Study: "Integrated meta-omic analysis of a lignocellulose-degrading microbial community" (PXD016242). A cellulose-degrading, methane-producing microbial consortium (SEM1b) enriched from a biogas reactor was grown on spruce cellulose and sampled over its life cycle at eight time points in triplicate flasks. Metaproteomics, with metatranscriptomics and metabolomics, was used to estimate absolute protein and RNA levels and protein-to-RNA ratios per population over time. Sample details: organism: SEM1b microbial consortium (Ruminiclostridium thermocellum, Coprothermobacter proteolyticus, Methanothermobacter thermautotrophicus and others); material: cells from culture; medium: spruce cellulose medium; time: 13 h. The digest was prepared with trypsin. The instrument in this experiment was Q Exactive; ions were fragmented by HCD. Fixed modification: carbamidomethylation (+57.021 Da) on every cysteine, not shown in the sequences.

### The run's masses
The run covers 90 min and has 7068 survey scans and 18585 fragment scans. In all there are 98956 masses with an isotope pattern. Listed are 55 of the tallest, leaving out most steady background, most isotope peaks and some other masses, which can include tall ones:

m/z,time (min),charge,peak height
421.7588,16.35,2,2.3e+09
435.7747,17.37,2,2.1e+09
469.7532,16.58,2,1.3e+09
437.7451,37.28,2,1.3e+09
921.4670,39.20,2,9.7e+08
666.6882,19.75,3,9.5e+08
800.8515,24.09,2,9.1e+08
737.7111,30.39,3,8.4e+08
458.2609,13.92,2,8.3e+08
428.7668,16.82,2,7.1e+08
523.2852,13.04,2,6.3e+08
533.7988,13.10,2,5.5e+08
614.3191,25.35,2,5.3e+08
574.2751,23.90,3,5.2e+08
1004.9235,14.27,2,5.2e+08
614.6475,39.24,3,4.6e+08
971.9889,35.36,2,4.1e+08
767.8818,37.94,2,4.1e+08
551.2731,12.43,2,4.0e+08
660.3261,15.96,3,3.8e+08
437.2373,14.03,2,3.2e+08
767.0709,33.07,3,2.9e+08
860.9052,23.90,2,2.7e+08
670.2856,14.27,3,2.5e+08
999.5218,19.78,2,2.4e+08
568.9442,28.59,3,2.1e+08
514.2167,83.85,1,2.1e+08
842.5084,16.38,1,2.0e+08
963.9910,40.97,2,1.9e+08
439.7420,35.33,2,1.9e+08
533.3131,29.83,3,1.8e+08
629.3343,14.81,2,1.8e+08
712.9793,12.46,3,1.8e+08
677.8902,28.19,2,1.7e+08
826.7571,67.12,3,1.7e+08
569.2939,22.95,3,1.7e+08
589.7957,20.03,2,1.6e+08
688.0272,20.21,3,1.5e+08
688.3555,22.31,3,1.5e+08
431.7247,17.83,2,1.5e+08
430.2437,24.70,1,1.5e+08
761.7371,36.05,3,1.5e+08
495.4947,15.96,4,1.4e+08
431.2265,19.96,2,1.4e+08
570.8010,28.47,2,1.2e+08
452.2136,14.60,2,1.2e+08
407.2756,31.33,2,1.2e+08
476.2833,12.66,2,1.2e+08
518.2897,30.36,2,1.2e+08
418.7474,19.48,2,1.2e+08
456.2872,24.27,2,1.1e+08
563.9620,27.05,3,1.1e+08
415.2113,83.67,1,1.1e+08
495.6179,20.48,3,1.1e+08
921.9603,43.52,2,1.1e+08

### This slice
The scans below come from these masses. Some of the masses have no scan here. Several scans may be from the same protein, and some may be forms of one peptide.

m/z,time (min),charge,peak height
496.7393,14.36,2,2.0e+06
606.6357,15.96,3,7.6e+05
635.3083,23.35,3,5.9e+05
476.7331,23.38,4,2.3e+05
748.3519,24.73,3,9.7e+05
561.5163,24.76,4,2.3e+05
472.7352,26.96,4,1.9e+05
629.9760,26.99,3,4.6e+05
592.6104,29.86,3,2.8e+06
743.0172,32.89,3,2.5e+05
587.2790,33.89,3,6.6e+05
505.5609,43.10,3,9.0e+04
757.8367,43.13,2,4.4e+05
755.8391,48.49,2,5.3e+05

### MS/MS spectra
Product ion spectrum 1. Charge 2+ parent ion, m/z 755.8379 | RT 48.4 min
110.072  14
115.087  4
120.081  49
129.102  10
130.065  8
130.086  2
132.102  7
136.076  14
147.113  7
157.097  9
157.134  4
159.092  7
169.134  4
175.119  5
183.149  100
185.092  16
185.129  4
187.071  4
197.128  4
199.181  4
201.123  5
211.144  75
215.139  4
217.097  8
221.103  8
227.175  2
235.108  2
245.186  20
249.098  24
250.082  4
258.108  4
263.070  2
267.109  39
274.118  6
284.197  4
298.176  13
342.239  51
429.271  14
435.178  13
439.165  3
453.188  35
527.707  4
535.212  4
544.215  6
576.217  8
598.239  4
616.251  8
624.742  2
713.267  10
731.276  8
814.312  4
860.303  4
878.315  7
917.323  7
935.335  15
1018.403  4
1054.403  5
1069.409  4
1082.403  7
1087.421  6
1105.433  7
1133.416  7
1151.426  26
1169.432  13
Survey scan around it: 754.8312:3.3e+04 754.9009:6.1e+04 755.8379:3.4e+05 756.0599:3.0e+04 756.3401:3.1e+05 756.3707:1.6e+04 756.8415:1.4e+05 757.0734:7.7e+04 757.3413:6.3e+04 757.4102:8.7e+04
Marked peaks:
  132.102 y1
  245.186 y2
  342.239 y3
  429.271 y4
  267.109 b2
  453.188 b3
  616.251 b4
  731.276 b5
  878.315 b6
  935.335 b7
  1082.403 b8
  1169.432 b9
  227.175 y2-H2O
  249.098 b2-H2O
  435.178 b3-H2O
  598.239 b4-H2O
  713.267 b5-H2O
  814.312 b6-CH4SO
  860.303 b6-H2O
  917.323 b7-H2O
  1018.403 b8-CH4SO
  1105.433 b9-CH4SO
  1151.426 b9-H2O
  576.217 b9-H2O++
  624.742 b10-H2O++
  1054.403 a8
  157.097 int(SP-CO)
  183.149 int(PL-CO)
  185.092 int(SP)
  211.144 int(PL)
  217.097 int(FS-H2O)
  235.108 int(FS)
  263.070 int(DM[Oxidation])
  298.176 int(SPL)
  439.165 int(M[Oxidation]GFS)
  110.072 immonium H
  120.081 immonium F
  136.076 immonium Y
  159.092 immonium W
Candidate: EHWYDM[Oxidation]GFSPLL [99%]

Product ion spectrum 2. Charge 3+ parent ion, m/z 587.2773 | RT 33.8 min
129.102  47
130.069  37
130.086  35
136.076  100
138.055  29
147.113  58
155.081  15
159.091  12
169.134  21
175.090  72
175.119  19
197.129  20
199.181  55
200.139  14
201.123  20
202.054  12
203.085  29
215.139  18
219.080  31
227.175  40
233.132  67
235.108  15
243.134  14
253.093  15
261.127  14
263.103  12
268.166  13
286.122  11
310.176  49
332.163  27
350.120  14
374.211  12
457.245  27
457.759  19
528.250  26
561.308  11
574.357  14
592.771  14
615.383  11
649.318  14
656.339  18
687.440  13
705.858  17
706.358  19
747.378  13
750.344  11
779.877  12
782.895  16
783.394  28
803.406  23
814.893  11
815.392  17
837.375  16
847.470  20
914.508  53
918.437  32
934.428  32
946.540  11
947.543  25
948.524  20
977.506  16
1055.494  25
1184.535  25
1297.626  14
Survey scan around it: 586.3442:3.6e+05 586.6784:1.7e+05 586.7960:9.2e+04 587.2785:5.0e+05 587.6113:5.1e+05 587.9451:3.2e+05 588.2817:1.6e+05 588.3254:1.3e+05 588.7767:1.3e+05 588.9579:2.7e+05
Marked peaks:
  147.113 y1
  310.176 y2
  457.245 y3
  656.339 y5
  803.406 y6
  918.437 y7
  1055.494 y8
  528.250 y8++
  1184.535 y9
  592.771 y9++
  1297.626 y10
  649.318 y10++
  705.858 y11++
  814.893 y13++
  203.085 b2
  350.120 b3
  129.102 y1-H2O
  130.086 y1-NH3
  782.895 y13-CH4SO++
  286.122 b3-CH4SO
  175.090 a2
  332.163 int(AM[Oxidation]L)
  374.211 int(M[Oxidation]LL)
  136.076 immonium Y
  706.358 y11++ M+1
  783.394 y13-CH4SO++ M+1
  815.392 y13++ M+1
Candidate: MAM[Oxidation]LLEHDFAQFYK [90%]; else M[Oxidation]AMLLEHDFAQFYK [5%]

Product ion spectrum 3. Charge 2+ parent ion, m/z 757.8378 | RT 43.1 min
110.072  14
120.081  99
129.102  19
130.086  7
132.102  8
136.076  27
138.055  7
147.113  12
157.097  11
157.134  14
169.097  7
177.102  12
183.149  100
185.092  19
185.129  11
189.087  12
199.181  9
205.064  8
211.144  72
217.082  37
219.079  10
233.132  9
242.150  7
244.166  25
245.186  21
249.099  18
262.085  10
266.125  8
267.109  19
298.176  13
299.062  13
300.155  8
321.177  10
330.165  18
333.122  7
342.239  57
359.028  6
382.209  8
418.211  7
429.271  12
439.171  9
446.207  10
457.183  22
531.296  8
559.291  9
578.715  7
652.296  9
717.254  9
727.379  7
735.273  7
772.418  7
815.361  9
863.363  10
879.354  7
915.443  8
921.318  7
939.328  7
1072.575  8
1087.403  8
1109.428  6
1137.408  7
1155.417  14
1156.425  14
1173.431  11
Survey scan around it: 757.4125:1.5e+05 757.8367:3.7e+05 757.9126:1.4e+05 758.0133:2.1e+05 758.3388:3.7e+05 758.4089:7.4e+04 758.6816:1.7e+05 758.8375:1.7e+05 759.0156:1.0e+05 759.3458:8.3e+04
Relative to scan 1, this peptide measures about 4.00 Da heavier. The peaks in common include that scan's b2, y1, y2, y3 and y4. Moved by the same mass: that scan's b3 to 457.183, b5 to 735.273, b7 to 939.328, b9 to 1173.431.
Marked peaks:
  132.102 y1
  245.186 y2
  342.239 y3
  429.271 y4
  267.109 b2
  457.183 b3
  735.273 b5
  939.328 b7
  1173.431 b9
  249.099 b2-H2O
  439.171 b3-H2O
  921.318 b7-H2O
  1109.428 b9-CH4SO
  1155.417 b9-H2O
  298.176 int(SPL)
  110.072 immonium H
  120.081 immonium F
  136.076 immonium Y
  1156.425 b9-H2O M+1
Candidate: EHW[Trp->Kynurenin]YDM[Oxidation]GFSPLL [90%]

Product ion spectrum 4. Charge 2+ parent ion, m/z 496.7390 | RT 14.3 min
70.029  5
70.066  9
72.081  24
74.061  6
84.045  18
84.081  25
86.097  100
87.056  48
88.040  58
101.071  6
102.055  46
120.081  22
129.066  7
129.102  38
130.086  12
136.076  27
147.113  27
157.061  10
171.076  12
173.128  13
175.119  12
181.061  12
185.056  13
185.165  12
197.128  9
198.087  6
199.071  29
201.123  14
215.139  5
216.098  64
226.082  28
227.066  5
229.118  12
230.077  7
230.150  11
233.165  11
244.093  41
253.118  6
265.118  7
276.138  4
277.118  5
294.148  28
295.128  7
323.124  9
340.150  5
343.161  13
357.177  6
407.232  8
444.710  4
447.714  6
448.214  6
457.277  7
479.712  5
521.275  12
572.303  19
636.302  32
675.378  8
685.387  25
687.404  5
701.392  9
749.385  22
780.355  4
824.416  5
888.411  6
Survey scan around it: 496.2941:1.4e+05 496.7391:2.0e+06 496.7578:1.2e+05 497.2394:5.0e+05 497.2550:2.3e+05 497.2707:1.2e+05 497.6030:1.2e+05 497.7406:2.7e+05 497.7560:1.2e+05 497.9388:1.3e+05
Marked peaks:
  147.113 y1
  294.148 y2
  407.232 y3
  521.275 y4
  636.302 y5
  749.385 y6
  244.093 b2
  357.177 b3
  129.102 y1-H2O
  130.086 y1-NH3
  230.150 y2-CH4SO
  276.138 y2-H2O
  277.118 y2-NH3
  457.277 y4-CH4SO
  572.303 y5-CH4SO
  685.387 y6-CH4SO
  226.082 b2-H2O
  227.066 b2-NH3
  340.150 b3-NH3
  87.056 a1
  216.098 a2
  201.123 int(LD-CO)
  229.118 int(LD)
  230.077 int(DN)
  343.161 int(LDN)
  84.045 immonium E-H2O
  84.081 immonium K-NH3
  86.097 immonium L/I
  88.040 immonium D
  102.055 immonium E
Candidate: NELDNLM[Oxidation]K [99%]

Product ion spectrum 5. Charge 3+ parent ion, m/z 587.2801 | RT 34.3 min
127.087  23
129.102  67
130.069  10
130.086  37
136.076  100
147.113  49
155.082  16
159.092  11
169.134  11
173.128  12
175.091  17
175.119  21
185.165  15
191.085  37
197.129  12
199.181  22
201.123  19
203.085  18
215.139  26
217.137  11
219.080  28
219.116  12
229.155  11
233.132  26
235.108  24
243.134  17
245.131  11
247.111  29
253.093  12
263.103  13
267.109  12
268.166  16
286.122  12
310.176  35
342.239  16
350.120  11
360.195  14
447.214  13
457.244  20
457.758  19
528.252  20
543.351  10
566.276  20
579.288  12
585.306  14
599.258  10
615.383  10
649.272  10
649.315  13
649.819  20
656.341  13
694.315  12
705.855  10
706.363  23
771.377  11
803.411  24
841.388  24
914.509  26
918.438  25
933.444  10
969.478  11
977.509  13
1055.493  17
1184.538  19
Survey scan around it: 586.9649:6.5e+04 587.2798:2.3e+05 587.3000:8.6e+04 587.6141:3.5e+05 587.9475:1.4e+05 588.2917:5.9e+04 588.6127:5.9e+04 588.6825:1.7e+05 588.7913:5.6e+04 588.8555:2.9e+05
Same precursor as scan 2 and at about the same time. A modification may sit on another residue here, which would move the fragments between the two sites. Shared peaks include scan 2's y5, y6, y7, y8, y8++, y9, y10++ and y11++.
Marked peaks:
  147.113 y1
  310.176 y2
  457.244 y3
  585.306 y4
  656.341 y5
  803.411 y6
  918.438 y7
  1055.493 y8
  528.252 y8++
  1184.538 y9
  649.315 y10++
  705.855 y11++
  771.377 y12++
  219.080 b2
  350.120 b3
  129.102 y1-H2O
  130.086 y1-NH3
  155.082 b2-CH4SO
  286.122 b3-CH4SO
  191.085 a2
  136.076 immonium Y
  649.819 y10++ M+1
Candidate: M[Oxidation]AMLLEHDFAQFYK [95%]; else MAM[Oxidation]LLEHDFAQFYK [5%]

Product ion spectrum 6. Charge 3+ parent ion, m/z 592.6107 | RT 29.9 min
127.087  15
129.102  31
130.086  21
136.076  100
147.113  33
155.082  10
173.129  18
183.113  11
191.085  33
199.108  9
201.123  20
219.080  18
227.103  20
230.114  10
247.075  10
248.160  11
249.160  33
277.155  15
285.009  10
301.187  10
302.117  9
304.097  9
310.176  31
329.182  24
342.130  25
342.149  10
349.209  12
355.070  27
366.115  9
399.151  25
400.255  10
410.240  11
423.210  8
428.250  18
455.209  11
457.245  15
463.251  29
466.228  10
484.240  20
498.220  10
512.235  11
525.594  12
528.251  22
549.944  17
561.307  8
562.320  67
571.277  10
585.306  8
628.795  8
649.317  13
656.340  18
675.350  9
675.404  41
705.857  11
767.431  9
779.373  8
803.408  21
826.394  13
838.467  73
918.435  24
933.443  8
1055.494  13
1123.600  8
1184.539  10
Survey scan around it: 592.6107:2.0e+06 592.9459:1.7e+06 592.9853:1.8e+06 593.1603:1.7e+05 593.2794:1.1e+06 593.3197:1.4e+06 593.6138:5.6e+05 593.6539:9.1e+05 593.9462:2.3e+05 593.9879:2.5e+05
Compared with scan 5, the neutral mass is about 15.99 Da heavier. The peaks in common include that scan's y5, y6, y7, y8, y8++, y9, y10++ and y11++. Shifted by that mass, divided by the ion's charge: that scan's b3 to 366.115, y12++ to 779.373.
Marked peaks:
  147.113 y1
  310.176 y2
  457.245 y3
  585.306 y4
  656.340 y5
  803.408 y6
  918.435 y7
  1055.494 y8
  528.251 y8++
  1184.539 y9
  649.317 y10++
  705.857 y11++
  779.373 y12++
  219.080 b2
  366.115 b3
  129.102 y1-H2O
  130.086 y1-NH3
  155.082 b2-CH4SO
  302.117 b3-CH4SO
  191.085 a2
  571.277 prec-CH4SO+++
  136.076 immonium Y
Candidate: M[Oxidation]AM[Oxidation]LLEHDFAQFYK [99%]
Likely also present: VTAGVPEDGIYIVNTTK [z=3] - b2 201.123, y2 248.160, b4 329.182, y3 349.209, b5 428.250, y4 463.251, y5 562.320, y6 675.404, b9 826.394, y7 838.467, y10 1123.600

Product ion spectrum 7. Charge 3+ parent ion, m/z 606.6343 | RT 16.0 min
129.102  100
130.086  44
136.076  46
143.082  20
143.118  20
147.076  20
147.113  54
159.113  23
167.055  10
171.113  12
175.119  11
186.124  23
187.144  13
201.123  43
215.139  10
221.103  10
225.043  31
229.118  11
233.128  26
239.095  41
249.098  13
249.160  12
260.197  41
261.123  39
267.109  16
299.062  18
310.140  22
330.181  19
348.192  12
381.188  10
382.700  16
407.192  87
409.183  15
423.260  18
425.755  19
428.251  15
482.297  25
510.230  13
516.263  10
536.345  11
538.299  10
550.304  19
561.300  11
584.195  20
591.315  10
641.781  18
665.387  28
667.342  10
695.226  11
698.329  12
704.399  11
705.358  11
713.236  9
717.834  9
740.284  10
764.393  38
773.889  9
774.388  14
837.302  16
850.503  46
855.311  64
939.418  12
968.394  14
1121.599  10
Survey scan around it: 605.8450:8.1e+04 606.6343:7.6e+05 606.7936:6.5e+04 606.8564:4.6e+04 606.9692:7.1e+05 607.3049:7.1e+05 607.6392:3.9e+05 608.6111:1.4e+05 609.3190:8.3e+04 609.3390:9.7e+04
Marked peaks:
  147.113 y1
  260.197 y2
  423.260 y3
  536.345 y4
  665.387 y5
  850.503 y7
  425.755 y7++
  482.297 y8++
  705.358 y12++
  773.889 y13++
  516.263 y13+++
  143.082 b2
  409.183 b4
  510.230 b5
  740.284 b7
  855.311 b8
  968.394 b9
  641.781 b12++
  698.329 b13++
  129.102 y1-H2O
  130.086 y1-NH3
  837.302 b8-H2O
  381.188 a4
  428.251 int(IGKQ[Deamidated])
  136.076 immonium Y
  774.388 y13++ M+1
Candidate: AAEHTDDDIGKQ[Deamidated]IYLK [99%]

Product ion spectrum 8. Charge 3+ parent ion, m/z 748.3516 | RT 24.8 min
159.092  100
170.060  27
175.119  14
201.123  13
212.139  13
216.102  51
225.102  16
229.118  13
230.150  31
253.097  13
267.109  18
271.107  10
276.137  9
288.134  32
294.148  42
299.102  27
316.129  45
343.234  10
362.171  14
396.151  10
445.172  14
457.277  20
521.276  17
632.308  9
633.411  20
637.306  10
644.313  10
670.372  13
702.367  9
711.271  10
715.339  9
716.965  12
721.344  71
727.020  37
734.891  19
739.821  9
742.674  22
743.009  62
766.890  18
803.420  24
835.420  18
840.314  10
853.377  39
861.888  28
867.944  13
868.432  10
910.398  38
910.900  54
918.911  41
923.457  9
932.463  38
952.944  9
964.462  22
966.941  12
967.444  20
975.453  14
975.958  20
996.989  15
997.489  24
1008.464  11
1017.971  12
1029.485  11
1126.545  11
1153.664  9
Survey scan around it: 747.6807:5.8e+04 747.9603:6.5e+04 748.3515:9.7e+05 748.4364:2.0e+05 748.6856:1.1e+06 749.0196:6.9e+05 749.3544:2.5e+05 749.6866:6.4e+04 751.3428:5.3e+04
Marked peaks:
  294.148 y2
  521.276 y4
  702.367 y12++
  766.890 y13++
  835.420 y14++
  964.462 y16++
  316.129 b2
  445.172 b3
  711.271 b5
  840.314 b6
  861.888 b14++
  918.911 b15++
  975.453 b16++
  230.150 y2-CH4SO
  276.137 y2-H2O
  343.234 y3-CH4SO
  457.277 y4-CH4SO
  670.372 y12-CH4SO++
  734.891 y13-CH4SO++
  803.420 y14-CH4SO++
  932.463 y16-CH4SO++
  853.377 b14-NH3++
  910.398 b15-NH3++
  966.941 b16-NH3++
  288.134 a2
  727.020 prec-CH4SO+++
  742.674 prec-NH3+++
  396.151 int(EEH)
  159.092 immonium W
  910.900 b15-NH3++ M+1
  967.444 b16-NH3++ M+1
  975.958 b16++ M+1
Candidate: WEEEHEAAIRNELDNLM[Oxidation]K [90%]

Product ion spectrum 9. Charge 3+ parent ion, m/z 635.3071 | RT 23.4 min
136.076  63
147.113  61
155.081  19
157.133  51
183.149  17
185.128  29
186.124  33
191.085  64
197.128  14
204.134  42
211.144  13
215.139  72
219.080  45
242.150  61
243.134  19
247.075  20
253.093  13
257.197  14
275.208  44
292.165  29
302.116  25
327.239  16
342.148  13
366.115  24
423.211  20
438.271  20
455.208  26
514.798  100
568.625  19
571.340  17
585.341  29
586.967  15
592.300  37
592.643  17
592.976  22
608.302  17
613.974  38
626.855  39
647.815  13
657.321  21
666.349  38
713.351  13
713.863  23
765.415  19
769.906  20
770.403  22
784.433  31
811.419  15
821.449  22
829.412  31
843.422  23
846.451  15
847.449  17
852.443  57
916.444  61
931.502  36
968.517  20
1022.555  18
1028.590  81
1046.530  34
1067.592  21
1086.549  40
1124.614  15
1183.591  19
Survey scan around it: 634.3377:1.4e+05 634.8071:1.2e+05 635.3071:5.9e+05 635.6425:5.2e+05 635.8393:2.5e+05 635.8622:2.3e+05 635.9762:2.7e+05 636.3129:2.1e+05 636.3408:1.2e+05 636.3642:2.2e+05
Against scan 6, this peptide measures about 128.09 Da heavier. Shared peaks include scan 6's b2, b3 and y1. Shifted by that mass: scan 6's y2 to 438.271 (y3 here), y3 to 585.341 (y4 here), y5 to 784.433 (y6 here), y6 to 931.502 (y7 here), y7 to 1046.530 (y8 here).
Marked peaks:
  147.113 y1
  275.208 y2
  438.271 y3
  585.341 y4
  784.433 y6
  931.502 y7
  1046.530 y8
  1183.591 y9
  592.300 y9++
  769.906 y12++
  843.422 y13++
  219.080 b2
  366.115 b3
  257.197 y2-H2O
  647.815 y10-H2O++
  811.419 y13-CH4SO++
  155.081 b2-CH4SO
  302.116 b3-CH4SO
  191.085 a2
  613.974 prec-CH4SO+++
  136.076 immonium Y
  770.403 y12++ M+1
Candidate: M[Oxidation]AM[Oxidation]LLEHDFAQFYKK [99%]

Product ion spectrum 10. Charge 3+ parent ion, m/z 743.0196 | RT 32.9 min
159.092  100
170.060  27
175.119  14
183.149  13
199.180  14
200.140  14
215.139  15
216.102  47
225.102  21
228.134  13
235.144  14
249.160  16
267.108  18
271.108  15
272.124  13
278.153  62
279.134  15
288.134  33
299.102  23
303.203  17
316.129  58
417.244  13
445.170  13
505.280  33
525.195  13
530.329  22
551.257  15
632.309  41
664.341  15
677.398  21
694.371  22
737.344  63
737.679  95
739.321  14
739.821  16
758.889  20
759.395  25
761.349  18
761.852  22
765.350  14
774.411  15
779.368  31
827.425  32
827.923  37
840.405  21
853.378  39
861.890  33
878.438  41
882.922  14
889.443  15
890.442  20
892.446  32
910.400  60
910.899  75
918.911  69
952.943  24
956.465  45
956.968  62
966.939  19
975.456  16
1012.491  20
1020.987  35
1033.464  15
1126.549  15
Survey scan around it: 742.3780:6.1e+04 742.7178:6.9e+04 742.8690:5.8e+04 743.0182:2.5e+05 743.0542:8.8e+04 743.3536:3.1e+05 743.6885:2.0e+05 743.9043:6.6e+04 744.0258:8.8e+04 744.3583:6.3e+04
Compared with scan 8, the neutral mass is about 16.00 Da lighter. Recurring here: scan 8's b2, b3, b14++, b15++ and b16++. Moved by the same mass, divided by the ion's charge: that scan's y2 to 278.153, y4 to 505.280, y12++ to 694.371, y13++ to 758.889, y14++ to 827.425.
Marked peaks:
  278.153 y2
  505.280 y4
  694.371 y12++
  758.889 y13++
  827.425 y14++
  956.465 y16++
  1020.987 y17++
  316.129 b2
  445.170 b3
  861.890 b14++
  918.911 b15++
  975.456 b16++
  739.321 b12-NH3++
  853.378 b14-NH3++
  910.400 b15-NH3++
  966.939 b16-NH3++
  288.134 a2
  737.344 prec-NH3+++
  200.140 int(NL-CO)
  228.134 int(NL)
  267.108 int(EH)
  272.124 int(EAA)
  525.195 int(EEEH)
  159.092 immonium W
  737.679 prec-NH3+++ M+1
  739.821 b12-NH3++ M+1
  759.395 y13++ M+1
  827.923 y14++ M+1
  910.899 b15-NH3++ M+1
  956.968 y16++ M+1
Candidate: WEEEHEAAIRNELDNLMK [99%]

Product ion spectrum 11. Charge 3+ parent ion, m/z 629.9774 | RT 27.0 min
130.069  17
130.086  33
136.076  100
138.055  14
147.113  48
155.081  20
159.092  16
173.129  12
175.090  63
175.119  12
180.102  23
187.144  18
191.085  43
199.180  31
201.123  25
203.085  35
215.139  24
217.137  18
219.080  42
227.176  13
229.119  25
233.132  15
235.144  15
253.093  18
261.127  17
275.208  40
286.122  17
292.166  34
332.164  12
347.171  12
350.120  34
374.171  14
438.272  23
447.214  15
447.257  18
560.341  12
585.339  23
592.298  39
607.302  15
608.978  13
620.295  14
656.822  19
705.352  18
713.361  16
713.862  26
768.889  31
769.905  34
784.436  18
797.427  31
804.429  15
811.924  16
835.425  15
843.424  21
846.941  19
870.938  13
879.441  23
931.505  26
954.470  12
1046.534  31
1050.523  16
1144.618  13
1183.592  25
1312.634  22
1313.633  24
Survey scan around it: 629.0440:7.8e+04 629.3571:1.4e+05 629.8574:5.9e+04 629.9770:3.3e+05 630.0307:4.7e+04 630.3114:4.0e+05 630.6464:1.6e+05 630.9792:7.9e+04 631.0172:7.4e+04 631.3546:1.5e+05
Against scan 9, this peptide measures about 15.99 Da lighter. Recurring here: that scan's y3, y4, y6, y7, y8, y9, y9++ and y12++. Moved by the same mass, divided by the ion's charge: scan 9's b3 to 350.120, y13++ to 835.425.
Marked peaks:
  147.113 y1
  275.208 y2
  438.272 y3
  585.339 y4
  784.436 y6
  931.505 y7
  1046.534 y8
  1183.592 y9
  592.298 y9++
  1312.634 y10
  656.822 y10++
  713.361 y11++
  769.905 y12++
  835.425 y13++
  870.938 y14++
  219.080 b2
  350.120 b3
  130.086 y1-NH3
  155.081 b2-CH4SO
  286.122 b3-CH4SO
  191.085 a2
  175.090 int(AM-CO)
  199.180 int(LL-CO)
  203.085 int(AM)
  227.176 int(LL)
  253.093 int(HD)
  292.166 int(YK)
  347.171 int(FAQ)
  136.076 immonium Y
  713.862 y11++ M+1
  1313.633 y10 M+1
Candidate: M[Oxidation]AMLLEHDFAQFYKK [90%]; else MAM[Oxidation]LLEHDFAQFYKK [5%]

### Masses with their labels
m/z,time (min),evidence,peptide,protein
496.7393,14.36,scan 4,NELDNLM[Oxidation]K,Rubrerythrin diiron-binding domain-containing protein (B5Y9K0)
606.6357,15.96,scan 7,AAEHTDDDIGKQ[Deamidated]IYLK,Rubrerythrin diiron-binding domain-containing protein (B5Y9K0)
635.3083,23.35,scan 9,M[Oxidation]AM[Oxidation]LLEHDFAQFYKK,Rubrerythrin diiron-binding domain-containing protein (B5Y9K0)
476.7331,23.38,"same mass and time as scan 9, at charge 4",M[Oxidation]AM[Oxidation]LLEHDFAQFYKK,Rubrerythrin diiron-binding domain-containing protein (B5Y9K0)
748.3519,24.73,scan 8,WEEEHEAAIRNELDNLM[Oxidation]K,Rubrerythrin diiron-binding domain-containing protein (B5Y9K0)
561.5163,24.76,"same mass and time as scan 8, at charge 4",WEEEHEAAIRNELDNLM[Oxidation]K,Rubrerythrin diiron-binding domain-containing protein (B5Y9K0)
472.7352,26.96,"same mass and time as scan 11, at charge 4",M[Oxidation]AMLLEHDFAQFYKK (site uncertain),Rubrerythrin diiron-binding domain-containing protein (B5Y9K0)
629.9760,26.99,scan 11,M[Oxidation]AMLLEHDFAQFYKK (site uncertain),Rubrerythrin diiron-binding domain-containing protein (B5Y9K0)
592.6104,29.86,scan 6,M[Oxidation]AM[Oxidation]LLEHDFAQFYK,Rubrerythrin diiron-binding domain-containing protein (B5Y9K0)
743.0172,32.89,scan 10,WEEEHEAAIRNELDNLMK,Rubrerythrin diiron-binding domain-containing protein (B5Y9K0)
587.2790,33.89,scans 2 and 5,M[Oxidation]AMLLEHDFAQFYK (site uncertain),Rubrerythrin diiron-binding domain-containing protein (B5Y9K0)
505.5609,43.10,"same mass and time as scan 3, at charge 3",EHW[Trp->Kynurenin]YDM[Oxidation]GFSPLL,Rubrerythrin diiron-binding domain-containing protein (B5Y9K0)
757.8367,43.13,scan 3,EHW[Trp->Kynurenin]YDM[Oxidation]GFSPLL,Rubrerythrin diiron-binding domain-containing protein (B5Y9K0)
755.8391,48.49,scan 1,EHWYDM[Oxidation]GFSPLL,Rubrerythrin diiron-binding domain-containing protein (B5Y9K0)

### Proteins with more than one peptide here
- Scans 1, 2, 3, 4, 5, 6, 7, 8, 9, 10 and 11: 6 peptides of Rubrerythrin diiron-binding domain-containing protein (COPRO5265_1139, B5Y9K0, Coprothermobacter proteolyticus). These scans cover residues 98-128 and 132-161 of its 161 residues.